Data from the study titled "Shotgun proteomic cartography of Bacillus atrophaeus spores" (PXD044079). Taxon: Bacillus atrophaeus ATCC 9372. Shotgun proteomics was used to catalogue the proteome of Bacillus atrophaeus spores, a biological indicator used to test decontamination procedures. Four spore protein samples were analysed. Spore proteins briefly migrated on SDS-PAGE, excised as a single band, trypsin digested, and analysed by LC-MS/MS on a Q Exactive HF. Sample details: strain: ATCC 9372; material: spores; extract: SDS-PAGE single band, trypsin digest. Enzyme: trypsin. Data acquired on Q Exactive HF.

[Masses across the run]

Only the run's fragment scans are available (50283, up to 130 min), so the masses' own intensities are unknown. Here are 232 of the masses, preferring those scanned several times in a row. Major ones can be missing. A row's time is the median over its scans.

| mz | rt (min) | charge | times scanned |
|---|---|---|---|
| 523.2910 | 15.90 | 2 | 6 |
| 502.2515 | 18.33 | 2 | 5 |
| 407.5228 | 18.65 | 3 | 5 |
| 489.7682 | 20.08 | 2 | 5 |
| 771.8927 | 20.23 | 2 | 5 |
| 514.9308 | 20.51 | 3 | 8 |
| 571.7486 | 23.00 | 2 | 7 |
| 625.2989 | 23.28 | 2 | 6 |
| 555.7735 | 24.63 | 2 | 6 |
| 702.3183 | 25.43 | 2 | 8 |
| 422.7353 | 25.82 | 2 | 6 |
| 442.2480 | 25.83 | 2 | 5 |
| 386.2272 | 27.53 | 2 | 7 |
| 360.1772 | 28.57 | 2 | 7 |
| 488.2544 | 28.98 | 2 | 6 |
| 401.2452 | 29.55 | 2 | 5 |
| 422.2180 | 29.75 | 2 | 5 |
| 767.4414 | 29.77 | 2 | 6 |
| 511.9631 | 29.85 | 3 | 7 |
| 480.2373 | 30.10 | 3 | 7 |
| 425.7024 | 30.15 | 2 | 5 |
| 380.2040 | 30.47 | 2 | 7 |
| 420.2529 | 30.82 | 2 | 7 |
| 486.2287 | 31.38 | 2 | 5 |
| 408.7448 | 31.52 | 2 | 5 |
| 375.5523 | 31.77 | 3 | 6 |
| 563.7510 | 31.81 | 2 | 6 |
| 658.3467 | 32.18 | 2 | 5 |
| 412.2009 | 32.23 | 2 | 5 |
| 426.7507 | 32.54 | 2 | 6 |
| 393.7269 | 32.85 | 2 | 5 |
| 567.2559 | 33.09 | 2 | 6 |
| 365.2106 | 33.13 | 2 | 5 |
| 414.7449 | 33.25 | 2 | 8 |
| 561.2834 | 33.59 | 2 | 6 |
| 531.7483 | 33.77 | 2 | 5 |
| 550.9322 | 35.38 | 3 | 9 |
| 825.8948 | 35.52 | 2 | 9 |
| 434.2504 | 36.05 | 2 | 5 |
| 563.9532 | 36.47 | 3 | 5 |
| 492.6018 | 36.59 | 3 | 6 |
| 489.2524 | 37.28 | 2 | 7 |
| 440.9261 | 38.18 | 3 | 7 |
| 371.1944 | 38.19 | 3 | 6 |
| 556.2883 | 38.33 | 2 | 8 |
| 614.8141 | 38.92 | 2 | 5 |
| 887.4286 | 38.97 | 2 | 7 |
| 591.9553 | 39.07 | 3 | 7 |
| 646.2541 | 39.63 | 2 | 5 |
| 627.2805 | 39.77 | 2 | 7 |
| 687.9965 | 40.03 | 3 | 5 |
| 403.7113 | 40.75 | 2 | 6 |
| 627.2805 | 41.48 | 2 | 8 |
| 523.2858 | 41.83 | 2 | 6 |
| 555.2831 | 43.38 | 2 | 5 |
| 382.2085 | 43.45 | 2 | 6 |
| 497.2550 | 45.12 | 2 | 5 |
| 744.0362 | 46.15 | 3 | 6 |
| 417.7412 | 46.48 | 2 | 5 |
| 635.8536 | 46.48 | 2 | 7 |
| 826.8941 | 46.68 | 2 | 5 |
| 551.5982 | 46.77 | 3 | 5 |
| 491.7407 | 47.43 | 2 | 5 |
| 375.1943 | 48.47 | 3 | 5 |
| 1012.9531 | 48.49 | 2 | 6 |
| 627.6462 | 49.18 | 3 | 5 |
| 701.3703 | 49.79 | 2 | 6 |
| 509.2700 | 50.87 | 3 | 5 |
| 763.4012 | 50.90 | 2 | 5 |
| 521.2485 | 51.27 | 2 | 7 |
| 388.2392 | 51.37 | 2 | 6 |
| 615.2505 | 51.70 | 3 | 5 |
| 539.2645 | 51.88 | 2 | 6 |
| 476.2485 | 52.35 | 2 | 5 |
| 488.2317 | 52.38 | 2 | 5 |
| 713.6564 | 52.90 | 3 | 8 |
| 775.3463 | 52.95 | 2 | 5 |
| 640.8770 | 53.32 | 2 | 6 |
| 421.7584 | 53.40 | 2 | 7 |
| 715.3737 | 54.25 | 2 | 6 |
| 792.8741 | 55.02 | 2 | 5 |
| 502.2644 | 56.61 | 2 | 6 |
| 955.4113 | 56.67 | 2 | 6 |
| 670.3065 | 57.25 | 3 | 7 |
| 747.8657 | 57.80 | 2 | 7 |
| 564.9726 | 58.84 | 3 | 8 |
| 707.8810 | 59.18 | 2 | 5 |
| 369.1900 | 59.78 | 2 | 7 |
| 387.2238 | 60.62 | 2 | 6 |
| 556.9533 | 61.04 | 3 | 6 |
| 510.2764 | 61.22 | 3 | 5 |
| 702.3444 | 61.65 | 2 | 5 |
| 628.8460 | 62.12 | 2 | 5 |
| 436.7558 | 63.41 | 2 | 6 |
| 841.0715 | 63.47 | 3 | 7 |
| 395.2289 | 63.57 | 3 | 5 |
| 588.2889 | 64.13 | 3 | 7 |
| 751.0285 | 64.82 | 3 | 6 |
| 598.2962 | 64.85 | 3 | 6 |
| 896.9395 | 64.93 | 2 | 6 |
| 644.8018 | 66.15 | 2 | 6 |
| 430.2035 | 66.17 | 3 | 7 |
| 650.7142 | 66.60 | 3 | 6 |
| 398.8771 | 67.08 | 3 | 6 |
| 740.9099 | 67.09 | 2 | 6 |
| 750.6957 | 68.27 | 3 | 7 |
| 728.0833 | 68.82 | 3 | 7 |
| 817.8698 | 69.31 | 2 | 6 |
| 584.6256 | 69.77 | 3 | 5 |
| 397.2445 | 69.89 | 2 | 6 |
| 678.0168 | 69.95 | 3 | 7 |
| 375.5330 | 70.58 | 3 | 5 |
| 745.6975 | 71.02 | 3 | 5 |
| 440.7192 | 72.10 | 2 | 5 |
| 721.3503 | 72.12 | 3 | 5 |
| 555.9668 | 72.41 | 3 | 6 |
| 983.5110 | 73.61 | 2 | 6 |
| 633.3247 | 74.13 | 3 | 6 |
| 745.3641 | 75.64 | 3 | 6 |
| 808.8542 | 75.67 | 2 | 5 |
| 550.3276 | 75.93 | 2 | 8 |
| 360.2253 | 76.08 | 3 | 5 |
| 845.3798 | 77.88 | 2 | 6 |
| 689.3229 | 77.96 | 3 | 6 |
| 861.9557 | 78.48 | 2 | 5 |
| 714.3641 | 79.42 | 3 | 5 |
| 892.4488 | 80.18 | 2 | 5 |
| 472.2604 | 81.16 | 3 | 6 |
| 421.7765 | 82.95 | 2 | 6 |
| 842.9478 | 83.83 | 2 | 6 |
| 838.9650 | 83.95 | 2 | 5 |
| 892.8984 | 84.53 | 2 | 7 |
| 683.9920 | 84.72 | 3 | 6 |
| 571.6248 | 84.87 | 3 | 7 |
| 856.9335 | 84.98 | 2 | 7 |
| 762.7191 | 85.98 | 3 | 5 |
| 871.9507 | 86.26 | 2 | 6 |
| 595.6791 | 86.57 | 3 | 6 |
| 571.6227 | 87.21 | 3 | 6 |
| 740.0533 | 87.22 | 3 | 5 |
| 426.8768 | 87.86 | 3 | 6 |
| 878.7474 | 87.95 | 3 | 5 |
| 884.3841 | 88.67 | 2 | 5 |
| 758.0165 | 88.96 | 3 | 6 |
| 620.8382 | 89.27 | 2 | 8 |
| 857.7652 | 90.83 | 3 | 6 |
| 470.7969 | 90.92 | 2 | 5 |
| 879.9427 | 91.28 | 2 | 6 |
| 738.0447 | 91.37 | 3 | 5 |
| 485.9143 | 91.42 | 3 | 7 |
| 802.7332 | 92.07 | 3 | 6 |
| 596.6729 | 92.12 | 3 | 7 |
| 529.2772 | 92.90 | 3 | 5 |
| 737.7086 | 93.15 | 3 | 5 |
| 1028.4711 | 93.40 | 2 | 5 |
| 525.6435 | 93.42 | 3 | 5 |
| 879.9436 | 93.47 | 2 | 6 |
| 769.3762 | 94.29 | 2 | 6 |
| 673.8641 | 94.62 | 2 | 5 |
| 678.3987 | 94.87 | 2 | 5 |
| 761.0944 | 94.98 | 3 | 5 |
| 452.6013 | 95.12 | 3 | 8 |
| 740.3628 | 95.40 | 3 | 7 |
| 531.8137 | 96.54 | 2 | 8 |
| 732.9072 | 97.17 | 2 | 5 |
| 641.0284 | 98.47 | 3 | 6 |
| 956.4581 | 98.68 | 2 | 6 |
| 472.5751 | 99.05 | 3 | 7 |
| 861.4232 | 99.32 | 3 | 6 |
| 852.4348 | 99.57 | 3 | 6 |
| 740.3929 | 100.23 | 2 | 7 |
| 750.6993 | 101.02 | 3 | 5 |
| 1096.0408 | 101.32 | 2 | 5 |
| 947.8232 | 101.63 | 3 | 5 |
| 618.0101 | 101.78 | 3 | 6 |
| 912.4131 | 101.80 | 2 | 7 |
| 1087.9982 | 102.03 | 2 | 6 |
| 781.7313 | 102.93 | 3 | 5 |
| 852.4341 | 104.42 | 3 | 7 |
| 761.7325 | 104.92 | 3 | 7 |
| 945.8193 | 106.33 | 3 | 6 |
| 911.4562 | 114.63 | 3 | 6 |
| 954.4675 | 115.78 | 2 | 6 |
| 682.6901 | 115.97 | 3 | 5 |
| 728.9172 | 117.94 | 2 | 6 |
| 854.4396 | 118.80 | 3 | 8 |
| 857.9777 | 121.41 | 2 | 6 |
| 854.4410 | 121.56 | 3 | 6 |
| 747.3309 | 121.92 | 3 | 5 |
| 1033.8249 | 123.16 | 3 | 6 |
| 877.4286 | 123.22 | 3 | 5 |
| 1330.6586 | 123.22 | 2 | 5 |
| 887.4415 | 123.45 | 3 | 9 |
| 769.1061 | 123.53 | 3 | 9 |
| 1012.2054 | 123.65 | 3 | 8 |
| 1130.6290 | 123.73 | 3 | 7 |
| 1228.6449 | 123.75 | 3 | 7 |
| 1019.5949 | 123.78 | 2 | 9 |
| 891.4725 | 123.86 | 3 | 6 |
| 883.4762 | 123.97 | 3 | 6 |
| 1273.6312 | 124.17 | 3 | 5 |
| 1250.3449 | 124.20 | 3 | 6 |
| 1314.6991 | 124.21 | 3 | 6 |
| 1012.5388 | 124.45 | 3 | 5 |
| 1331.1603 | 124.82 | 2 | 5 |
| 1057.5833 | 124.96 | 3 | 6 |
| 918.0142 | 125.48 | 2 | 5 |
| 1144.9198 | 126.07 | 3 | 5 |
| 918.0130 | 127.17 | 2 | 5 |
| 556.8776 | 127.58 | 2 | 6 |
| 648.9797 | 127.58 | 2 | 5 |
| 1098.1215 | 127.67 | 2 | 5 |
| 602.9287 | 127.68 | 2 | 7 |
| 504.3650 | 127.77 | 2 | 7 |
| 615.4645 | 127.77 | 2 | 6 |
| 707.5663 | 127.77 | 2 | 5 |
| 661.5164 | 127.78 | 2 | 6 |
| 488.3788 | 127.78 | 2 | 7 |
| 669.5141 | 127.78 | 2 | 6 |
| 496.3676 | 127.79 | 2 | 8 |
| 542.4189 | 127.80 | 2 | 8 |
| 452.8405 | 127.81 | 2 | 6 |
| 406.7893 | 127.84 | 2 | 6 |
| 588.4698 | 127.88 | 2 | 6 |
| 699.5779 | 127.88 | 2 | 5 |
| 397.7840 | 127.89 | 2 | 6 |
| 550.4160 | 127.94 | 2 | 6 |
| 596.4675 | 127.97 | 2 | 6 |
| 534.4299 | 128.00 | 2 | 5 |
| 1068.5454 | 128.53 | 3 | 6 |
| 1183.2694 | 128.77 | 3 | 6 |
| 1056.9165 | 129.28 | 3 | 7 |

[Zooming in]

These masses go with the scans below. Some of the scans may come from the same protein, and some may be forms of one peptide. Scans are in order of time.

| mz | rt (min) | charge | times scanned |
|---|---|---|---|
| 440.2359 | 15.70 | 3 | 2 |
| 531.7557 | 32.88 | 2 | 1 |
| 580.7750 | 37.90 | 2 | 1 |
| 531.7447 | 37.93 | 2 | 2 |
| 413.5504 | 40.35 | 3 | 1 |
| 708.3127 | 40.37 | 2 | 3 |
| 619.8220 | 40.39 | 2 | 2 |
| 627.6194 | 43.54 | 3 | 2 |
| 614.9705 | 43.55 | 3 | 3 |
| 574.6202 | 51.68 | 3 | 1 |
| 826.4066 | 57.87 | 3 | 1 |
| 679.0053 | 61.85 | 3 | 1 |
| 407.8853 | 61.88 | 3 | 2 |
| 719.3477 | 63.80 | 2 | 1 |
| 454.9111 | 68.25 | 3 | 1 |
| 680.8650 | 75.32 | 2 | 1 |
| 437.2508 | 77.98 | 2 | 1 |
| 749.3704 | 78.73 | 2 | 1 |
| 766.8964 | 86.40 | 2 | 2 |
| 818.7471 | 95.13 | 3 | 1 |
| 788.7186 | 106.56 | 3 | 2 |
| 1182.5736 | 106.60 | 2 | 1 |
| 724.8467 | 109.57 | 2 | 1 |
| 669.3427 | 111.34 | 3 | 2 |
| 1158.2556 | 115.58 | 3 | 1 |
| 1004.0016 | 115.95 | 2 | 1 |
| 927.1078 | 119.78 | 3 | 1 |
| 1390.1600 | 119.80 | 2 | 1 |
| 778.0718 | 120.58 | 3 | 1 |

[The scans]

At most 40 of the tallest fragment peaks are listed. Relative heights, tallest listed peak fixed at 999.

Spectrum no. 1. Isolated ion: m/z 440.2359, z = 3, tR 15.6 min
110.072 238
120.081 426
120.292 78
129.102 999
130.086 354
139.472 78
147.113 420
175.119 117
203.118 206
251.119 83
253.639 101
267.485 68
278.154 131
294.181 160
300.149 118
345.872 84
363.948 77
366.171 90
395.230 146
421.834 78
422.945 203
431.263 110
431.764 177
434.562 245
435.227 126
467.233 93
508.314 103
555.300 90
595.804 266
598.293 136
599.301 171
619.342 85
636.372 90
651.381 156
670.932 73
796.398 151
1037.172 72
Interpretation: KKEHC[+57.0215]QLTFK
Estimated confidence: confident, 99%
Alternative assignments: none
What each peak is:
| m/z | ion |
|---|---|
| 110.072 | H immonium |
| 120.081 | F immonium |
| 129.102 | b(2)²⁺ |
| 130.086 | y(1)-NH3 |
| 147.113 | y(1) |
| 253.639 | b(4)-NH3²⁺ |
| 294.181 | y(2) |
| 395.230 | y(3) |
| 434.562 | p-NH3³⁺ |
| 467.233 | y(7)²⁺ |
| 508.314 | y(4) |
| 595.804 | y(9)²⁺ |
| 619.342 | y(5)-NH3 |
| 636.372 | y(5) |
| 796.398 | y(6) |

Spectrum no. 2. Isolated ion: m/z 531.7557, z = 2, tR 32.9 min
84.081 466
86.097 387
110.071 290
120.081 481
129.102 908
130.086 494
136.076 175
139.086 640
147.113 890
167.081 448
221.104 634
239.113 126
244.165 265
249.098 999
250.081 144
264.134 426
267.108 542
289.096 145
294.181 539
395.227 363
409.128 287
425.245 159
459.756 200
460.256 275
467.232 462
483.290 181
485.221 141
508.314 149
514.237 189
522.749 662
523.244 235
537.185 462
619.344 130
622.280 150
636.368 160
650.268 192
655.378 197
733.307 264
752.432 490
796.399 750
Against scan 1, this peptide measures about 256.19 Da lighter. The peaks in common include scan 1's y(1), y(2), y(3), y(4), y(5), y(6) and y(7)²⁺.
Interpretation: EHC[+57.0215]QLTFK
Estimated confidence: confident, 99%
Alternative assignments: none
What each peak is:
| m/z | ion |
|---|---|
| 84.081 | K-NH3 immonium |
| 86.097 | L/I immonium |
| 110.071 | H immonium |
| 120.081 | F immonium |
| 129.102 | y(1)-H2O |
| 130.086 | y(1)-NH3 |
| 147.113 | y(1) |
| 239.113 | a(2) |
| 249.098 | b(2)-H2O |
| 267.108 | b(2) |
| 289.096 | internal C[+57.0215]Q |
| 294.181 | y(2) |
| 395.227 | y(3) |
| 409.128 | b(3)-H2O |
| 467.232 | y(7)²⁺ |
| 508.314 | y(4) |
| 522.749 | p-H2O²⁺ |
| 523.244 | p-NH3²⁺ |
| 537.185 | b(4)-H2O |
| 619.344 | y(5)-NH3 |
| 636.368 | y(5) |
| 650.268 | b(5)-H2O |
| 796.399 | y(6) |

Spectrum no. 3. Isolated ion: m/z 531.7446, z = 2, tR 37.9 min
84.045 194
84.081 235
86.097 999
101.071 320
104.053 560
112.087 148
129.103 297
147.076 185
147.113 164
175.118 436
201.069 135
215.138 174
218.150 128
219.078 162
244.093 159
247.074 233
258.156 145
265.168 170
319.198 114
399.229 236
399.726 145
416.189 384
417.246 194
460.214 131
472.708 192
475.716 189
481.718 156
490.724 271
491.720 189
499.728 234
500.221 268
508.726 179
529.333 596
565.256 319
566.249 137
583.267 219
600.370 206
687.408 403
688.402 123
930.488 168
Interpretation: no peptide assigned
Several fragments fit a peptide of similar m/z: MDQSAPLTAK (2+, m/z 531.27): y(1) 147.113, y(2) 218.150, b(2) 247.074, y(3) 319.198, y(5) 529.333, y(6) 600.370, y(7) 687.408, y(9) 930.488

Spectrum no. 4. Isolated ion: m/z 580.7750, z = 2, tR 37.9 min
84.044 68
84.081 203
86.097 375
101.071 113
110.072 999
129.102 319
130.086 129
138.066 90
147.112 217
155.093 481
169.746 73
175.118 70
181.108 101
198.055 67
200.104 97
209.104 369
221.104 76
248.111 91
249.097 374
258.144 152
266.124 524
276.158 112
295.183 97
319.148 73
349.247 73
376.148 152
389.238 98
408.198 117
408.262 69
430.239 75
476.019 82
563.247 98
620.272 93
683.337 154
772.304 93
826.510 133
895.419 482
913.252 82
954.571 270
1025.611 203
Interpretation: HQPDYMLEK
Estimated confidence: confident, 99%
Alternative assignments: none
What each peak is:
| m/z | ion |
|---|---|
| 84.044 | E-H2O immonium |
| 84.081 | K-NH3 immonium |
| 86.097 | L/I immonium |
| 101.071 | Q immonium |
| 110.072 | H immonium |
| 129.102 | y(1)-H2O |
| 130.086 | y(1)-NH3 |
| 147.112 | y(1) |
| 248.111 | b(2)-H2O |
| 249.097 | b(2)-NH3 |
| 258.144 | y(2)-H2O |
| 266.124 | b(2) |
| 376.148 | internal PDY |
| 389.238 | y(3) |
| 620.272 | internal PDYML |
| 683.337 | y(5) |
| 772.304 | b(6) |
| 895.419 | y(7) |

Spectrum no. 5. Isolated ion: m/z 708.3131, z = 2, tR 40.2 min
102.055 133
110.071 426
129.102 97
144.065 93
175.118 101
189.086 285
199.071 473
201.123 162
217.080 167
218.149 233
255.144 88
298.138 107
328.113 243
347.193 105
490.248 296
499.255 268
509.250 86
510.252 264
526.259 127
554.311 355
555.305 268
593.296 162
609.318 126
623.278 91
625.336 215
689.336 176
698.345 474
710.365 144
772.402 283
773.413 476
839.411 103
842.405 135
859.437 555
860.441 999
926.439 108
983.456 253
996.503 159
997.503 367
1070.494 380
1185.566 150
Interpretation: DTESGSETVYEAK
Estimated confidence: confident, 99%
Alternative assignments: none
What each peak is:
| m/z | ion |
|---|---|
| 102.055 | E immonium |
| 129.102 | y(1)-H2O |
| 189.086 | a(2) |
| 199.071 | b(2)-H2O |
| 201.123 | y(2)-NH3 |
| 217.080 | b(2) |
| 218.149 | y(2) |
| 328.113 | b(3)-H2O |
| 347.193 | y(3) |
| 510.252 | y(4) |
| 609.318 | y(5) |
| 710.365 | y(6) |
| 839.411 | y(7) |
| 926.439 | y(8) |
| 983.456 | y(9) |
| 1070.494 | y(10) |

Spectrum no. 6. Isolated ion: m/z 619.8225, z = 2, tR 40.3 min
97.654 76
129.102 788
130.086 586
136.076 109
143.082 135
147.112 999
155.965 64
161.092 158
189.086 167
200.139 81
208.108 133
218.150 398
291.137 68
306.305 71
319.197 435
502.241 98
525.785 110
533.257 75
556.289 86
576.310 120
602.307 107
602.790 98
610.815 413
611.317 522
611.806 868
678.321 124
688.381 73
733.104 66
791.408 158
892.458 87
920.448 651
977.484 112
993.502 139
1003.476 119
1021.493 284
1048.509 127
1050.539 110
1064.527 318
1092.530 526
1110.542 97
Interpretation: STGFRELETAK
Estimated confidence: confident, 99%
Alternative assignments: none
What each peak is:
| m/z | ion |
|---|---|
| 129.102 | y(1)-H2O |
| 130.086 | y(1)-NH3 |
| 147.112 | y(1) |
| 161.092 | a(2) |
| 189.086 | b(2) |
| 200.139 | y(2)-H2O |
| 218.150 | y(2) |
| 319.197 | y(3) |
| 502.241 | b(9)-H2O²⁺ |
| 525.785 | y(9)²⁺ |
| 576.310 | y(10)²⁺ |
| 610.815 | p-H2O²⁺ |
| 611.317 | p-NH3²⁺ |
| 678.321 | b(6) |
| 791.408 | b(7) |
| 892.458 | a(8) |
| 920.448 | b(8) |
| 993.502 | a(9) |
| 1003.476 | b(9)-H2O |
| 1021.493 | b(9) |
| 1092.530 | b(10) |

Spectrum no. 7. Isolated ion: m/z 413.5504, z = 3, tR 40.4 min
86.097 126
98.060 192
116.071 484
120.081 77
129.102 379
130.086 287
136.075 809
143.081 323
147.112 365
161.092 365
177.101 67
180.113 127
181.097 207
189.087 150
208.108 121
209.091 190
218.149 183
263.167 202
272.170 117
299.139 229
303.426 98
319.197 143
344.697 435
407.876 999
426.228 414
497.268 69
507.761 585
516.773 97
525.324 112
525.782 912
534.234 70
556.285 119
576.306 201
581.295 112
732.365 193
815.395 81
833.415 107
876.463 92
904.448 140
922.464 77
Same neutral mass as scan 6, in a different charge state and at about the same time. Shared peaks include scan 6's b(2), y(1), y(2), y(3), y(9)²⁺ and y(10)²⁺.
Interpretation: STGFRELETAK
Estimated confidence: confident, 99%
Alternative assignments: none
What each peak is:
| m/z | ion |
|---|---|
| 86.097 | L/I immonium |
| 120.081 | F immonium |
| 129.102 | y(1)-H2O |
| 130.086 | y(1)-NH3 |
| 147.112 | y(1) |
| 161.092 | a(2) |
| 189.087 | b(2) |
| 218.149 | y(2) |
| 319.197 | y(3) |
| 407.876 | p-NH3³⁺ |
| 497.268 | y(8)²⁺ |
| 516.773 | y(9)-H2O²⁺ |
| 525.782 | y(9)²⁺ |
| 576.306 | y(10)²⁺ |

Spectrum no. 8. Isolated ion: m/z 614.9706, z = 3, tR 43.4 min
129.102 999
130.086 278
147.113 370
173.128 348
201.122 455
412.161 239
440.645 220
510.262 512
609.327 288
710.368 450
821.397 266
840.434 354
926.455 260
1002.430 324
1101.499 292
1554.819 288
Relative to scan 5, the neutral mass is about 427.28 Da heavier. Shared peaks include that scan's y(4), y(5), y(6) and y(8).
Interpretation: VTVKDTESGSETVYEAK
Estimated confidence: probable, 90%
Alternative assignments: none
What each peak is:
| m/z | ion |
|---|---|
| 129.102 | y(1)-H2O |
| 130.086 | y(1)-NH3 |
| 147.113 | y(1) |
| 173.128 | a(2) |
| 201.122 | b(2) |
| 510.262 | y(4) |
| 609.327 | y(5) |
| 710.368 | y(6) |
| 821.397 | y(7)-H2O |
| 926.455 | y(8) |

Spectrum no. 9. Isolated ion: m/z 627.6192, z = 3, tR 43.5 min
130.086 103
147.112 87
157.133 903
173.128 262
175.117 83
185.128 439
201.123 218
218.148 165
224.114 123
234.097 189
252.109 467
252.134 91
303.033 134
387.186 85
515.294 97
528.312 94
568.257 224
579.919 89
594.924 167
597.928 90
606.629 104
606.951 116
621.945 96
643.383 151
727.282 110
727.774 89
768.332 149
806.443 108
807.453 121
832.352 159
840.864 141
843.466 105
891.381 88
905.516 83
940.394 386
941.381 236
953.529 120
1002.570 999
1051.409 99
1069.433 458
Interpretation: VTVKDTESGSETVYEAK + a calcium ion in place of two protons (+37.947 Da) (site open)
Estimated confidence: possible, 40%
Alternative assignments: none
What each peak is:
| m/z | ion |
|---|---|
| 130.086 | y(1)-NH3 |
| 147.112 | y(1) |
| 173.128 | a(2) |
| 201.123 | b(2) |
| 218.148 | y(2) |
| 621.945 | p-NH3³⁺ |
| 727.282 | y(13)²⁺ |
| 832.352 | b(15)²⁺ |
| 840.864 | y(15)²⁺ |
| 891.381 | y(16)²⁺ |

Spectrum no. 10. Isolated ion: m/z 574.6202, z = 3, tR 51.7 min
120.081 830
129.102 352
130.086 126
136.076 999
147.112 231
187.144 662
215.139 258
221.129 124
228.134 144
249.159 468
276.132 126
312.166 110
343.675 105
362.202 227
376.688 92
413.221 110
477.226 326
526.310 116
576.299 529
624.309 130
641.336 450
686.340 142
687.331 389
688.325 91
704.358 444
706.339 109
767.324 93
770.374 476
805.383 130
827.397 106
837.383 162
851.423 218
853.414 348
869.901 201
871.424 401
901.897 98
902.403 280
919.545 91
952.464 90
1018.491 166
Interpretation: QRQLDETFQVDSQK
Estimated confidence: confident, 99%
Alternative assignments: none
What each peak is:
| m/z | ion |
|---|---|
| 120.081 | F immonium |
| 129.102 | y(1)-H2O |
| 130.086 | y(1)-NH3 |
| 147.112 | y(1) |
| 228.134 | internal QV |
| 276.132 | internal FQ |
| 312.166 | b(5)-H2O²⁺ |
| 343.675 | y(6)-H2O²⁺ |
| 362.202 | y(3) |
| 376.688 | b(6)-H2O²⁺ |
| 413.221 | b(3) |
| 477.226 | y(4) |
| 526.310 | b(4) |
| 576.299 | y(5) |
| 624.309 | b(5)-NH3 |
| 641.336 | b(5) |
| 686.340 | y(6)-H2O |
| 687.331 | y(6)-NH3 |
| 704.358 | y(6) |
| 770.374 | b(6) |
| 851.423 | y(7) |
| 853.414 | b(7)-H2O |
| 871.424 | b(7) |
| 952.464 | y(8) |
| 1018.491 | b(8) |

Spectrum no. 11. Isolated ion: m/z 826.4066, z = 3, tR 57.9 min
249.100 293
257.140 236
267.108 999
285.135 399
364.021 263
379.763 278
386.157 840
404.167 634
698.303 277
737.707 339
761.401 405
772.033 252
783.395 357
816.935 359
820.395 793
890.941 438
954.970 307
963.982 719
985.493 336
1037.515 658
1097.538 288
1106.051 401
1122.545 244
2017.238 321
Interpretation: EHHFFTLTNLDHSHGTGATNLK
Estimated confidence: probable, 90%
Alternative assignments: none
What each peak is:
| m/z | ion |
|---|---|
| 249.100 | b(2)-H2O |
| 257.140 | internal HF-CO |
| 267.108 | b(2) |
| 285.135 | internal HF |
| 386.157 | b(3)-H2O |
| 404.167 | b(3) |
| 698.303 | b(5) |
| 761.401 | y(8) |
| 783.395 | y(15)²⁺ |
| 820.395 | p-H2O³⁺ |
| 954.970 | y(18)-H2O²⁺ |
| 963.982 | y(18)²⁺ |
| 985.493 | y(10) |
| 1037.515 | y(19)²⁺ |
| 1097.538 | y(20)-NH3²⁺ |
| 1106.051 | y(20)²⁺ |
| 1122.545 | y(11) |

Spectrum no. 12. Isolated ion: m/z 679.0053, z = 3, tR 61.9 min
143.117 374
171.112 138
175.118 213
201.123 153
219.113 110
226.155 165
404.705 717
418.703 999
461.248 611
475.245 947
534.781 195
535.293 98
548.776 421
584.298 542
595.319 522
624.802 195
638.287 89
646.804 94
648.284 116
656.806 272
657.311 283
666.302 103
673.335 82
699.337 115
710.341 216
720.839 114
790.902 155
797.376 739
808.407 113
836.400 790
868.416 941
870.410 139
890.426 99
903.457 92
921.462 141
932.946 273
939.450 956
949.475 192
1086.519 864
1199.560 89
Interpretation: AVQERDHLFAASDTTAFR
Estimated confidence: confident, 99%
Alternative assignments: none
What each peak is:
| m/z | ion |
|---|---|
| 143.117 | a(2) |
| 171.112 | b(2) |
| 175.118 | y(1) |
| 219.113 | internal FA |
| 418.703 | b(7)²⁺ |
| 475.245 | b(8)²⁺ |
| 548.776 | b(9)²⁺ |
| 584.298 | b(10)²⁺ |
| 595.319 | y(5) |
| 673.335 | p-NH3³⁺ |
| 699.337 | b(6) |
| 710.341 | y(6) |
| 720.839 | b(13)²⁺ |
| 797.376 | y(7) |
| 808.407 | a(7) |
| 836.400 | b(7) |
| 868.416 | y(8) |
| 932.946 | y(16)²⁺ |
| 939.450 | y(9) |
| 949.475 | b(8) |
| 1086.519 | y(10) |

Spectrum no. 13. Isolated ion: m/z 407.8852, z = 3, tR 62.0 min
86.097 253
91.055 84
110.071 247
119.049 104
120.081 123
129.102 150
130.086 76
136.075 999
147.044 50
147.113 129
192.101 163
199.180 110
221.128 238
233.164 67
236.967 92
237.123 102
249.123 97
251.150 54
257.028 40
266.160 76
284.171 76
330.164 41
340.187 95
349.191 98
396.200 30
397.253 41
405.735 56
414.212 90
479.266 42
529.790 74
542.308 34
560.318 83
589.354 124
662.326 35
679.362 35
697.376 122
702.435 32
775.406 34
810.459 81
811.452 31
Interpretation: YTFLHYLHK
Estimated confidence: confident, 99%
Alternative assignments: none
What each peak is:
| m/z | ion |
|---|---|
| 86.097 | L/I immonium |
| 110.071 | H immonium |
| 120.081 | F immonium |
| 129.102 | y(1)-H2O |
| 130.086 | y(1)-NH3 |
| 136.075 | Y immonium |
| 147.113 | y(1) |
| 221.128 | internal TF-CO |
| 237.123 | a(2) |
| 249.123 | internal TF |
| 251.150 | internal LH |
| 266.160 | y(2)-H2O |
| 284.171 | y(2) |
| 349.191 | y(5)²⁺ |
| 397.253 | y(3) |
| 405.735 | y(6)²⁺ |
| 414.212 | internal LHY |
| 479.266 | y(7)²⁺ |
| 529.790 | y(8)²⁺ |
| 542.308 | y(4)-H2O |
| 560.318 | y(4) |
| 662.326 | b(5) |
| 697.376 | y(5) |
| 810.459 | y(6) |

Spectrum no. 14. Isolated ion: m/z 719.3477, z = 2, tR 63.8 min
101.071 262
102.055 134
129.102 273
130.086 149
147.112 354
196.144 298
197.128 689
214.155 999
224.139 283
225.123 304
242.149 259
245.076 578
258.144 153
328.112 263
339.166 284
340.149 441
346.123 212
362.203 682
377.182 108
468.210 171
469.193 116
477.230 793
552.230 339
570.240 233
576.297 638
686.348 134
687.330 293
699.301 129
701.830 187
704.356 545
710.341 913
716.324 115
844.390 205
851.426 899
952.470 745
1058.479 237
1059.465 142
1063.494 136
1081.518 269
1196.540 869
Against scan 10, this peptide measures about 284.16 Da lighter. Recurring here: scan 10's y(1), y(3), y(4), y(5), y(6), y(7) and y(8). Shifted by that mass: that scan's b(4) to 242.149 (b(2) here).
Interpretation: QLDETFQVDSQK
Estimated confidence: confident, 99%
Alternative assignments: none
What each peak is:
| m/z | ion |
|---|---|
| 101.071 | a(1) |
| 102.055 | E immonium |
| 129.102 | y(1)-H2O |
| 130.086 | y(1)-NH3 |
| 147.112 | y(1) |
| 214.155 | a(2) |
| 224.139 | b(2)-H2O |
| 225.123 | b(2)-NH3 |
| 242.149 | b(2) |
| 245.076 | internal DE |
| 258.144 | y(2)-NH3 |
| 328.112 | internal DET-H2O |
| 339.166 | b(3)-H2O |
| 340.149 | b(3)-NH3 |
| 346.123 | internal DET |
| 362.203 | y(3) |
| 377.182 | internal TFQ |
| 468.210 | b(4)-H2O |
| 469.193 | b(4)-NH3 |
| 477.230 | y(4) |
| 570.240 | b(5)-NH3 |
| 576.297 | y(5) |
| 686.348 | y(6)-H2O |
| 687.330 | y(6)-NH3 |
| 704.356 | y(6) |
| 710.341 | p-H2O²⁺ |
| 716.324 | b(6)-H2O |
| 844.390 | b(7)-H2O |
| 851.426 | y(7) |
| 952.470 | y(8) |
| 1058.479 | b(9)-H2O |
| 1059.465 | b(9)-NH3 |
| 1063.494 | y(9)-H2O |
| 1081.518 | y(9) |
| 1196.540 | y(10) |

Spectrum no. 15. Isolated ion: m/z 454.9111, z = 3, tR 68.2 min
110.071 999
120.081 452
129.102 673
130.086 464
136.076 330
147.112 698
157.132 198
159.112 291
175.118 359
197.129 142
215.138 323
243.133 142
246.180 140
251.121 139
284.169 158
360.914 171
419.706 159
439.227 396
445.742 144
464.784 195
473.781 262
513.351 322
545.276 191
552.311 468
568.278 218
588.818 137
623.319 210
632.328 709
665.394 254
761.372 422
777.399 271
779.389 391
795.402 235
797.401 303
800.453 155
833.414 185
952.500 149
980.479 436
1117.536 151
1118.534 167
Interpretation: VSDDFRLVFHK
Estimated confidence: confident, 99%
Alternative assignments: none
What each peak is:
| m/z | ion |
|---|---|
| 110.071 | H immonium |
| 120.081 | F immonium |
| 129.102 | y(1)-H2O |
| 130.086 | y(1)-NH3 |
| 147.112 | y(1) |
| 159.112 | a(2) |
| 284.169 | y(2) |
| 473.781 | y(7)²⁺ |
| 588.818 | y(9)²⁺ |
| 623.319 | y(10)-H2O²⁺ |
| 632.328 | y(10)²⁺ |
| 833.414 | b(7) |

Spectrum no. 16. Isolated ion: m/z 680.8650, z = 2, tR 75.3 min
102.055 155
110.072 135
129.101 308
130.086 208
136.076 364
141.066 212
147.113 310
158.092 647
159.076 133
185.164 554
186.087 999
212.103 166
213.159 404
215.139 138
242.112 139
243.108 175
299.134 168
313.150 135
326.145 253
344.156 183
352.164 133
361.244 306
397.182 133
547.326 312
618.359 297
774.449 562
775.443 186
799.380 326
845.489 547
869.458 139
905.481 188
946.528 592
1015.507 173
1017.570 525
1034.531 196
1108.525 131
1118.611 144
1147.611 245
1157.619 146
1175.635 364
Interpretation: NAGTATAGVAWTIK
Estimated confidence: confident, 99%
Alternative assignments: none
What each peak is:
| m/z | ion |
|---|---|
| 129.101 | y(1)-H2O |
| 130.086 | y(1)-NH3 |
| 141.066 | internal GT-H2O |
| 147.113 | y(1) |
| 158.092 | a(2) |
| 159.076 | internal GT |
| 186.087 | b(2) |
| 215.139 | internal TI |
| 243.108 | b(3) |
| 326.145 | b(4)-H2O |
| 344.156 | b(4) |
| 361.244 | y(3) |
| 397.182 | b(5)-H2O |
| 547.326 | y(4) |
| 618.359 | y(5) |
| 774.449 | y(7) |
| 845.489 | y(8) |
| 946.528 | y(9) |
| 1017.570 | y(10) |
| 1118.611 | y(11) |
| 1157.619 | y(12)-H2O |
| 1175.635 | y(12) |

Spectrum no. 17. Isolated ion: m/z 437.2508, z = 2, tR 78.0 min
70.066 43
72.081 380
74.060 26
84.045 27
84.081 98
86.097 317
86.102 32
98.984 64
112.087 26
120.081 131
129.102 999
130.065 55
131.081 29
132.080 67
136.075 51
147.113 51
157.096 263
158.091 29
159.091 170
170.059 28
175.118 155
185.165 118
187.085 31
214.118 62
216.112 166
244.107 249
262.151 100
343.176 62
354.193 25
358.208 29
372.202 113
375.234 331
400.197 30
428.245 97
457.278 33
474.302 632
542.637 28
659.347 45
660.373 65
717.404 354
Interpretation: GVGWVLSR
Estimated confidence: confident, 99%
Alternative assignments: none
What each peak is:
| m/z | ion |
|---|---|
| 72.081 | V immonium |
| 86.097 | L/I immonium |
| 112.087 | R-NH3 immonium |
| 129.102 | a(2) |
| 157.096 | b(2) |
| 158.091 | y(1)-NH3 |
| 159.091 | W immonium |
| 175.118 | y(1) |
| 214.118 | b(3) |
| 216.112 | internal GW-CO |
| 244.107 | internal GW |
| 262.151 | y(2) |
| 343.176 | internal VGW |
| 358.208 | y(3)-NH3 |
| 372.202 | a(4) |
| 375.234 | y(3) |
| 400.197 | b(4) |
| 428.245 | p-H2O²⁺ |
| 457.278 | y(4)-NH3 |
| 474.302 | y(4) |
| 660.373 | y(5) |
| 717.404 | y(6) |

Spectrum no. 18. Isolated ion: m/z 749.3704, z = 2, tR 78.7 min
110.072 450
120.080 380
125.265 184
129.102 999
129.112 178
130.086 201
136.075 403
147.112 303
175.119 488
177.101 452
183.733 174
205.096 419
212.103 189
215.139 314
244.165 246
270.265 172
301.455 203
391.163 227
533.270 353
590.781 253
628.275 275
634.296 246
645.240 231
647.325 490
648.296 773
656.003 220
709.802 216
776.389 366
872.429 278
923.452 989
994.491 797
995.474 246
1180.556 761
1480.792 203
Interpretation: GFIDAAFKETNER
Estimated confidence: confident, 99%
Alternative assignments: none
What each peak is:
| m/z | ion |
|---|---|
| 120.080 | F immonium |
| 129.112 | R immonium |
| 175.119 | y(1) |
| 177.101 | a(2) |
| 205.096 | b(2) |
| 533.270 | y(9)²⁺ |
| 590.781 | y(10)²⁺ |
| 647.325 | y(11)²⁺ |
| 648.296 | y(5) |
| 776.389 | y(6) |
| 923.452 | y(7) |
| 994.491 | y(8) |
| 1180.556 | y(10) |

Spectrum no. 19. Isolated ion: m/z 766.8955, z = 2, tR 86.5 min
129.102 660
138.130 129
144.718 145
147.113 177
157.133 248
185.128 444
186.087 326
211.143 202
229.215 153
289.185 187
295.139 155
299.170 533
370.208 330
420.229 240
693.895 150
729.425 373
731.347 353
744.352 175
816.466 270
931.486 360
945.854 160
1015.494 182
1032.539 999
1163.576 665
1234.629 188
Interpretation: LANAMTDSPVLMAAK
Estimated confidence: confident, 99%
Alternative assignments: none
What each peak is:
| m/z | ion |
|---|---|
| 129.102 | y(1)-H2O |
| 147.113 | y(1) |
| 157.133 | a(2) |
| 185.128 | b(2) |
| 186.087 | internal AN |
| 289.185 | y(3) |
| 299.170 | b(3) |
| 370.208 | b(4) |
| 420.229 | y(4) |
| 729.425 | y(7) |
| 816.466 | y(8) |
| 931.486 | y(9) |
| 1015.494 | y(10)-NH3 |
| 1032.539 | y(10) |
| 1163.576 | y(11) |
| 1234.629 | y(12) |

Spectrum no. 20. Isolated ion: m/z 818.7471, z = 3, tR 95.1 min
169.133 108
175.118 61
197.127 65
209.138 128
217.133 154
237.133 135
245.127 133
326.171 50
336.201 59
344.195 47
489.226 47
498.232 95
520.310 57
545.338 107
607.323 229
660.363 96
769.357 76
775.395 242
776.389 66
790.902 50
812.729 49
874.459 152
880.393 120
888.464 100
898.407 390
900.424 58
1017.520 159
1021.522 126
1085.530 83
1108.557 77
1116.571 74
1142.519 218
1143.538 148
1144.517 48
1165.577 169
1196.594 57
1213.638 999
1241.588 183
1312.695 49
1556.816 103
Interpretation: HVVMGTGSEPFVPVELDDELRK
Estimated confidence: confident, 99%
Alternative assignments: none
What each peak is:
| m/z | ion |
|---|---|
| 169.133 | internal VP-CO |
| 197.127 | internal VP |
| 209.138 | a(2) |
| 217.133 | internal PF-CO |
| 237.133 | b(2) |
| 245.127 | internal PF |
| 326.171 | internal PVE |
| 336.201 | b(3) |
| 344.195 | internal PFV |
| 489.226 | b(10)-H2O²⁺ |
| 498.232 | b(10)²⁺ |
| 545.338 | y(4) |
| 607.323 | y(10)²⁺ |
| 660.363 | y(5) |
| 769.357 | b(8) |
| 775.395 | y(6) |
| 812.729 | p-H2O³⁺ |
| 880.393 | b(9)-H2O |
| 888.464 | y(7) |
| 898.407 | b(9) |
| 1017.520 | y(8) |
| 1116.571 | y(9) |
| 1142.519 | b(11) |
| 1196.594 | y(10)-NH3 |
| 1213.638 | y(10) |
| 1241.588 | b(12) |
| 1312.695 | y(11) |
| 1556.816 | y(13) |

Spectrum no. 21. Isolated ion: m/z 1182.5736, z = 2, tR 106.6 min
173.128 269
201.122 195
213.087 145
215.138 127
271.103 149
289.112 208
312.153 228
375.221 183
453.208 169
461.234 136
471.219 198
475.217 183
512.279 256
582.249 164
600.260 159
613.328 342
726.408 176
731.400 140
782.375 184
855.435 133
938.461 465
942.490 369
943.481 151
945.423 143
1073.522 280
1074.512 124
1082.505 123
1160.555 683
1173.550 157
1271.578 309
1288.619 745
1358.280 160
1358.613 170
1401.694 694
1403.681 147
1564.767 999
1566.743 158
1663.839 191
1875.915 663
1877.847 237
Interpretation: SISGGSPDVYIQSMSELTHVEK
Estimated confidence: confident, 99%
Alternative assignments: none
What each peak is:
| m/z | ion |
|---|---|
| 173.128 | a(2) |
| 201.122 | b(2) |
| 213.087 | internal PD |
| 215.138 | internal LT |
| 289.112 | internal SGGS |
| 312.153 | internal PDV |
| 375.221 | y(3) |
| 471.219 | b(6)-H2O |
| 475.217 | internal PDVY |
| 512.279 | y(4) |
| 613.328 | y(5) |
| 726.408 | y(6) |
| 782.375 | b(9)-H2O |
| 938.461 | y(16)²⁺ |
| 942.490 | y(8) |
| 945.423 | b(10)-H2O |
| 1073.522 | y(9) |
| 1082.505 | y(20)²⁺ |
| 1160.555 | y(10) |
| 1173.550 | p-H2O²⁺ |
| 1271.578 | y(11)-NH3 |
| 1288.619 | y(11) |
| 1401.694 | y(12) |
| 1564.767 | y(13) |
| 1663.839 | y(14) |
| 1875.915 | y(16) |

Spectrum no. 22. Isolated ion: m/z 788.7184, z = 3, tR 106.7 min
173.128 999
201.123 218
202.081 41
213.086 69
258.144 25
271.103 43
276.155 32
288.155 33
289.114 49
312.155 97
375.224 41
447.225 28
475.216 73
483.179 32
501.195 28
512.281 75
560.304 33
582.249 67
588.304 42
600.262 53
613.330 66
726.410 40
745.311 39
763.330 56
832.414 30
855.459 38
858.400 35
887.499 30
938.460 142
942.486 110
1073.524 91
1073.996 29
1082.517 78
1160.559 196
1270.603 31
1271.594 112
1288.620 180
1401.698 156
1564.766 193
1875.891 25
Same neutral mass as scan 21, at another charge and at about the same time. Recurring here: scan 21's y(9), y(10), y(11), y(12), y(13), y(16), y(16)²⁺ and y(20)²⁺.
Interpretation: SISGGSPDVYIQSMSELTHVEK
Estimated confidence: confident, 99%
Alternative assignments: none
What each peak is:
| m/z | ion |
|---|---|
| 173.128 | a(2) |
| 201.123 | b(2) |
| 202.081 | internal SGG |
| 213.086 | internal PD |
| 258.144 | y(2)-H2O |
| 276.155 | y(2) |
| 288.155 | b(3) |
| 289.114 | internal SGGS |
| 312.155 | internal PDV |
| 375.224 | y(3) |
| 475.216 | internal PDVY |
| 512.281 | y(4) |
| 588.304 | internal PDVYI |
| 613.330 | y(5) |
| 726.410 | y(6) |
| 832.414 | y(14)²⁺ |
| 855.459 | y(7) |
| 938.460 | y(16)²⁺ |
| 942.486 | y(8) |
| 1073.524 | y(9) |
| 1073.996 | y(20)-NH3²⁺ |
| 1082.517 | y(20)²⁺ |
| 1160.559 | y(10) |
| 1270.603 | y(11)-H2O |
| 1271.594 | y(11)-NH3 |
| 1288.620 | y(11) |
| 1401.698 | y(12) |
| 1564.766 | y(13) |
| 1875.891 | y(16) |

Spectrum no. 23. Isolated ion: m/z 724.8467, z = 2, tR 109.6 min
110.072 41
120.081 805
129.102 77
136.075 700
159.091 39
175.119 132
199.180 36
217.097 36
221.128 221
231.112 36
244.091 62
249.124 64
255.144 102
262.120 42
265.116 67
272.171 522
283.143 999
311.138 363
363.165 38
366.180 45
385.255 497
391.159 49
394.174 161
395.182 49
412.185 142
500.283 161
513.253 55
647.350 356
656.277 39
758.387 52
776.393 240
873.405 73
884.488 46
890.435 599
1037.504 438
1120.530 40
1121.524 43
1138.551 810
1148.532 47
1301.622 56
Interpretation: FYTFNEFDIPR
Estimated confidence: confident, 99%
Alternative assignments: none
What each peak is:
| m/z | ion |
|---|---|
| 120.081 | F immonium |
| 136.075 | Y immonium |
| 175.119 | y(1) |
| 221.128 | internal TF-CO |
| 231.112 | internal TF-H2O |
| 244.091 | internal NE |
| 249.124 | internal TF |
| 255.144 | y(2)-NH3 |
| 262.120 | internal FN |
| 265.116 | internal YT |
| 272.171 | y(2) |
| 283.143 | a(2) |
| 311.138 | b(2) |
| 363.165 | internal TFN |
| 385.255 | y(3) |
| 391.159 | internal FNE |
| 394.174 | b(3)-H2O |
| 412.185 | b(3) |
| 500.283 | y(4) |
| 647.350 | y(5) |
| 656.277 | b(5)-NH3 |
| 758.387 | y(6)-H2O |
| 776.393 | y(6) |
| 873.405 | y(7)-NH3 |
| 890.435 | y(7) |
| 1037.504 | y(8) |
| 1120.530 | y(9)-H2O |
| 1121.524 | y(9)-NH3 |
| 1138.551 | y(9) |
| 1301.622 | y(10) |

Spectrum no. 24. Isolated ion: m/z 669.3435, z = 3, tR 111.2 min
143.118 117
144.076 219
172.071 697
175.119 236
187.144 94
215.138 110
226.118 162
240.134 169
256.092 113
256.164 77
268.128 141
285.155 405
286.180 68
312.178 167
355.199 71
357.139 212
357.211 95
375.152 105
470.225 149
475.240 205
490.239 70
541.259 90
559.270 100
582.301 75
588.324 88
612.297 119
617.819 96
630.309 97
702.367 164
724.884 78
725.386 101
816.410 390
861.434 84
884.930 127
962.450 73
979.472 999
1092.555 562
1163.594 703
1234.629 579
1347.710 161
Interpretation: NGIDSATLAAIYNNLYHR
Estimated confidence: confident, 99%
Alternative assignments: none
What each peak is:
| m/z | ion |
|---|---|
| 144.076 | a(2) |
| 172.071 | b(2) |
| 175.119 | y(1) |
| 187.144 | internal TL-CO |
| 215.138 | internal TL |
| 256.164 | internal LAA |
| 268.128 | b(3)-NH3 |
| 285.155 | b(3) |
| 312.178 | y(2) |
| 357.211 | internal ATLA |
| 375.152 | internal DSAT |
| 475.240 | y(3) |
| 490.239 | y(7)²⁺ |
| 582.301 | y(9)²⁺ |
| 588.324 | y(4) |
| 617.819 | y(10)²⁺ |
| 702.367 | y(5) |
| 724.884 | y(12)²⁺ |
| 725.386 | y(12)²⁺ isotope |
| 816.410 | y(6) |
| 861.434 | y(15)²⁺ |
| 962.450 | y(7)-NH3 |
| 979.472 | y(7) |
| 1092.555 | y(8) |
| 1163.594 | y(9) |
| 1234.629 | y(10) |
| 1347.710 | y(11) |

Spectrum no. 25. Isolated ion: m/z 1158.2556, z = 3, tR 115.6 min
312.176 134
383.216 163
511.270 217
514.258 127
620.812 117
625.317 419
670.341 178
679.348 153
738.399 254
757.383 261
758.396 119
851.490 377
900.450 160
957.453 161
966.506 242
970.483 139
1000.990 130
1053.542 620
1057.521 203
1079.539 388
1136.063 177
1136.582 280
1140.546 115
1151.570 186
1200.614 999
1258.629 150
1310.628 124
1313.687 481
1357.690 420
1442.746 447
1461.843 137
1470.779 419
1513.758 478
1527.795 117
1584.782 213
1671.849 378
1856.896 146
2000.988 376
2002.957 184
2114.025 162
Interpretation: RDELKDAESITVIGSGQSAAEIFSDLLNGAAHR via the M+2 peak
Estimated confidence: confident, 99%
Alternative assignments: none
What each peak is:
| m/z | ion |
|---|---|
| 312.176 | y(2) |
| 383.216 | y(3) |
| 511.270 | y(5) |
| 514.258 | b(4) |
| 620.812 | b(11)-H2O²⁺ |
| 625.317 | y(6) |
| 670.341 | b(12)-H2O²⁺ |
| 679.348 | b(12)²⁺ |
| 738.399 | y(7) |
| 757.383 | b(6) |
| 851.490 | y(8) |
| 900.450 | b(17)²⁺ |
| 957.453 | b(8) |
| 966.506 | y(9) |
| 970.483 | b(19)-H2O²⁺ |
| 1000.990 | y(20)²⁺ |
| 1053.542 | y(10) |
| 1057.521 | y(21)²⁺ |
| 1079.539 | b(21)²⁺ |
| 1136.063 | b(22)²⁺ |
| 1140.546 | b(10)-NH3 |
| 1151.570 | p-H2O³⁺ |
| 1200.614 | y(11) |
| 1258.629 | b(11) |
| 1310.628 | b(25)²⁺ |
| 1313.687 | y(12) |
| 1357.690 | b(12) |
| 1442.746 | y(13) |
| 1470.779 | b(13) |
| 1513.758 | y(14) |
| 1527.795 | b(14) |
| 1584.782 | y(15) |
| 1671.849 | b(16) |
| 1856.896 | y(18) |
| 2000.988 | y(20) |
| 2114.025 | y(21) |

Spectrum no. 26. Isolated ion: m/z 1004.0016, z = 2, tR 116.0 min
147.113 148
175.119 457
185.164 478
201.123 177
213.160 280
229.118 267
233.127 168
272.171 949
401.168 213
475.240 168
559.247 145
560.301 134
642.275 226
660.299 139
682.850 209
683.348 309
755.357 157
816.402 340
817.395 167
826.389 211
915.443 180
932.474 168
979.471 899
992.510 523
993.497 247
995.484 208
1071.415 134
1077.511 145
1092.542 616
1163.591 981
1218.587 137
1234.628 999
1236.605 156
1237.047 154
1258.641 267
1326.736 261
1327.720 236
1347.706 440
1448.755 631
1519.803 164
Against scan 24, the neutral mass is about 0.98 Da heavier. The peaks in common include that scan's y(1), y(3), y(6), y(7), y(8), y(9), y(10) and y(11).
Interpretation: N[+0.9840]GIDSATLAAIYNNLYHR
Estimated confidence: probable, 95%
Alternative assignments: none
What each peak is:
| m/z | ion |
|---|---|
| 175.119 | y(1) |
| 201.123 | internal ID-CO |
| 229.118 | internal ID |
| 401.168 | b(4) |
| 475.240 | y(3) |
| 559.247 | b(6) |
| 642.275 | b(7)-H2O |
| 755.357 | b(8)-H2O |
| 816.402 | y(6) |
| 826.389 | b(9)-H2O |
| 915.443 | b(10) |
| 979.471 | y(7) |
| 995.484 | p-NH3²⁺ |
| 1092.542 | y(8) |
| 1163.591 | y(9) |
| 1234.628 | y(10) |
| 1347.706 | y(11) |
| 1448.755 | y(12) |
| 1519.803 | y(13) |

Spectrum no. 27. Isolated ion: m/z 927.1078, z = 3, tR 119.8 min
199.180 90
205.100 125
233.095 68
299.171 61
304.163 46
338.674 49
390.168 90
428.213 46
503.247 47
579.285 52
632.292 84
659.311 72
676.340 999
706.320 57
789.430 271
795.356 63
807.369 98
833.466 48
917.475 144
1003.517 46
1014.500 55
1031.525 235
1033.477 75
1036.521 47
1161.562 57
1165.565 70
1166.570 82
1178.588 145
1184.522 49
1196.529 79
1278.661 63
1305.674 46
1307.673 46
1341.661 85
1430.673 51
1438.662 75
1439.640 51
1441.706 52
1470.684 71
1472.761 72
Interpretation: LGQEMFTPEYIEYFNQLPFQER
Estimated confidence: confident, 99%
Alternative assignments: none
What each peak is:
| m/z | ion |
|---|---|
| 299.171 | b(3) |
| 304.163 | y(2) |
| 338.674 | y(5)²⁺ |
| 390.168 | internal PEY |
| 428.213 | b(4) |
| 503.247 | internal PEYI |
| 579.285 | y(4) |
| 632.292 | internal PEYIE |
| 659.311 | y(5)-NH3 |
| 676.340 | y(5) |
| 706.320 | b(6) |
| 789.430 | y(6) |
| 795.356 | internal PEYIEY |
| 807.369 | b(7) |
| 917.475 | y(7) |
| 1014.500 | y(8)-NH3 |
| 1031.525 | y(8) |
| 1033.477 | b(9) |
| 1161.562 | y(9)-NH3 |
| 1178.588 | y(9) |
| 1196.529 | b(10) |
| 1341.661 | y(10) |
| 1438.662 | b(12) |
| 1470.684 | y(11) |

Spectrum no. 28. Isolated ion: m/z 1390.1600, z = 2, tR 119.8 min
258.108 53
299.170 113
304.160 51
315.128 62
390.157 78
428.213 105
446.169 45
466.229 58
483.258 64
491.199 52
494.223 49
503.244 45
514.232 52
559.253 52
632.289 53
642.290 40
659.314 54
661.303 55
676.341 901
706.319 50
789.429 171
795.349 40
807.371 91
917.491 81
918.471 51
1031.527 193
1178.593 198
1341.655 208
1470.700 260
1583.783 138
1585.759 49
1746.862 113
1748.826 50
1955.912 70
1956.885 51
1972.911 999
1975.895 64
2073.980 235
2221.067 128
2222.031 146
Same neutral mass as scan 27, at another charge and at about the same time. The peaks in common include that scan's y(2), y(5), y(6), y(7), y(8), y(9), y(10) and y(11).
Interpretation: LGQEMFTPEYIEYFNQLPFQER
Estimated confidence: confident, 99%
Alternative assignments: none
What each peak is:
| m/z | ion |
|---|---|
| 258.108 | internal QE |
| 299.170 | b(3) |
| 304.160 | y(2) |
| 315.128 | internal GQE |
| 428.213 | b(4) |
| 446.169 | internal GQEM |
| 559.253 | b(5) |
| 632.289 | internal PEYIE |
| 659.314 | y(5)-NH3 |
| 676.341 | y(5) |
| 706.319 | b(6) |
| 789.429 | y(6) |
| 795.349 | internal PEYIEY |
| 807.371 | b(7) |
| 917.491 | y(7) |
| 1031.527 | y(8) |
| 1178.593 | y(9) |
| 1341.655 | y(10) |
| 1470.700 | y(11) |
| 1583.783 | y(12) |
| 1746.862 | y(13) |
| 1955.912 | y(15)-NH3 |
| 2073.980 | y(16) |
| 2221.067 | y(17) |

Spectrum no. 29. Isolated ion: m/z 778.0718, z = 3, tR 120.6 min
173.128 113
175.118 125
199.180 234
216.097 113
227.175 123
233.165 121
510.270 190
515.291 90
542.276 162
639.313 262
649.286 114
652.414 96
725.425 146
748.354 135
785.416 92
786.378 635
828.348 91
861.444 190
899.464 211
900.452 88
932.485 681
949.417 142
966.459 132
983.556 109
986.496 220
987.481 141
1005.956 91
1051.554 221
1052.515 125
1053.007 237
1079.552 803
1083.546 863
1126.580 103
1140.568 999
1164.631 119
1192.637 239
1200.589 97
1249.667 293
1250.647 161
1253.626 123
Interpretation: FTREDVLAFIGPSLFETFSR
Estimated confidence: confident, 99%
Alternative assignments: none
What each peak is:
| m/z | ion |
|---|---|
| 175.118 | y(1) |
| 510.270 | y(4) |
| 542.276 | y(9)²⁺ |
| 639.313 | y(5) |
| 649.286 | b(5) |
| 748.354 | b(6) |
| 786.378 | y(6) |
| 861.444 | b(7) |
| 899.464 | y(7) |
| 932.485 | b(8) |
| 986.496 | y(8) |
| 1051.554 | a(9) |
| 1079.552 | b(9) |
| 1083.546 | y(9) |
| 1140.568 | y(10) |
| 1192.637 | b(10) |
| 1249.667 | b(11) |

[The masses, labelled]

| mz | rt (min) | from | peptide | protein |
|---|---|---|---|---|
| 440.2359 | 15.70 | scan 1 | KKEHC[+57.0215]QLTFK | L-lysine N6-monooxygenase MbtG (A0ABM5LUN7) |
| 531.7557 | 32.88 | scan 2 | EHC[+57.0215]QLTFK | L-lysine N6-monooxygenase MbtG (A0ABM5LUN7) |
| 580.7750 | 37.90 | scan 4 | HQPDYMLEK | ppaX |
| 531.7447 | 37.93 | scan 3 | unlabelled | - |
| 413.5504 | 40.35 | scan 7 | STGFRELETAK | L-lysine N6-monooxygenase MbtG (A0ABM5LUN7) |
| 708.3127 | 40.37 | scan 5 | DTESGSETVYEAK | L-lysine N6-monooxygenase MbtG (A0ABM5LUN7) |
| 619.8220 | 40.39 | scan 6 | STGFRELETAK | L-lysine N6-monooxygenase MbtG (A0ABM5LUN7) |
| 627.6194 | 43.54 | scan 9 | VTVKDTESGSETVYEAK and a calcium ion in place of two protons (+37.947 Da), position not fixed by the fragments (only a guess) | L-lysine N6-monooxygenase MbtG (A0ABM5LUN7), if the peptide is right |
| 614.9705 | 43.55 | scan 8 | VTVKDTESGSETVYEAK | L-lysine N6-monooxygenase MbtG (A0ABM5LUN7) |
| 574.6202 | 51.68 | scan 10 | QRQLDETFQVDSQK | L-lysine N6-monooxygenase MbtG (A0ABM5LUN7) |
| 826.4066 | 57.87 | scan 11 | EHHFFTLTNLDHSHGTGATNLK | L-lysine N6-monooxygenase MbtG (A0ABM5LUN7) |
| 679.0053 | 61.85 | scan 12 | AVQERDHLFAASDTTAFR | Methyltransferase (A0ABM5M2P1) |
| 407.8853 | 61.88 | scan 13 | YTFLHYLHK | L-lysine N6-monooxygenase MbtG (A0ABM5LUN7) |
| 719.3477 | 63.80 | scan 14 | QLDETFQVDSQK | L-lysine N6-monooxygenase MbtG (A0ABM5LUN7) |
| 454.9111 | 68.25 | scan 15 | VSDDFRLVFHK | L-lysine N6-monooxygenase MbtG (A0ABM5LUN7) |
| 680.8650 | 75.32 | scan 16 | NAGTATAGVAWTIK | ppaX |
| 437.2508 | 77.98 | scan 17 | GVGWVLSR | Methyltransferase (A0ABM5M2P1) |
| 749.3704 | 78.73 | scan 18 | GFIDAAFKETNER | Methyltransferase (A0ABM5M2P1) |
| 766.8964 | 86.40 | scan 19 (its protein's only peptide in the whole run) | LANAMTDSPVLMAAK | spoVFB (rests on one peptide) |
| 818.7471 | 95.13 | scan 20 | HVVMGTGSEPFVPVELDDELRK | L-lysine N6-monooxygenase MbtG (A0ABM5LUN7) |
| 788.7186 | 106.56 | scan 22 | SISGGSPDVYIQSMSELTHVEK | L-lysine N6-monooxygenase MbtG (A0ABM5LUN7) |
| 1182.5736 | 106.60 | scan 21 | SISGGSPDVYIQSMSELTHVEK | L-lysine N6-monooxygenase MbtG (A0ABM5LUN7) |
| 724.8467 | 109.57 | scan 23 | FYTFNEFDIPR | L-lysine N6-monooxygenase MbtG (A0ABM5LUN7) |
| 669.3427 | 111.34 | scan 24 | NGIDSATLAAIYNNLYHR | L-lysine N6-monooxygenase MbtG (A0ABM5LUN7) |
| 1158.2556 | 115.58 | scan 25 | RDELKDAESITVIGSGQSAAEIFSDLLNGAAHR via the M+2 peak | L-lysine N6-monooxygenase MbtG (A0ABM5LUN7) |
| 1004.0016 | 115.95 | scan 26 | N[+0.9840]GIDSATLAAIYNNLYHR | L-lysine N6-monooxygenase MbtG (A0ABM5LUN7) |
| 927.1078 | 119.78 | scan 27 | LGQEMFTPEYIEYFNQLPFQER | L-lysine N6-monooxygenase MbtG (A0ABM5LUN7) |
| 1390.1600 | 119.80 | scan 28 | LGQEMFTPEYIEYFNQLPFQER | L-lysine N6-monooxygenase MbtG (A0ABM5LUN7) |
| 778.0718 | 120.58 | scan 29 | FTREDVLAFIGPSLFETFSR | ppaX |

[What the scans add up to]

- Scans 1, 2, 5, 6, 7, 8, 10, 11, 13, 14, 15, 20, 21, 22, 23, 24, 25, 26, 27 and 28: 16 peptides of L-lysine N6-monooxygenase MbtG (BATR1942_02540, A0ABM5LUN7). These scans cover residues 68-76, 83-93, 128-166, 178-210, 220-252, 264-327, 359-369 and 372-393 of its 429 residues. Scan 9 may belong here too.
- Scans 4, 16 and 29: 3 peptides of Pyrophosphatase PpaX (ppaX, A0ABN3ZEY2). These scans cover residues 41-60, 177-190 and 198-206 of its 217 residues.
- Scans 12, 17 and 18: 3 peptides of Methyltransferase (BATR1942_17120, A0ABM5M2P1). These scans cover residues 60-67, 85-102 and 350-362 of its 395 residues.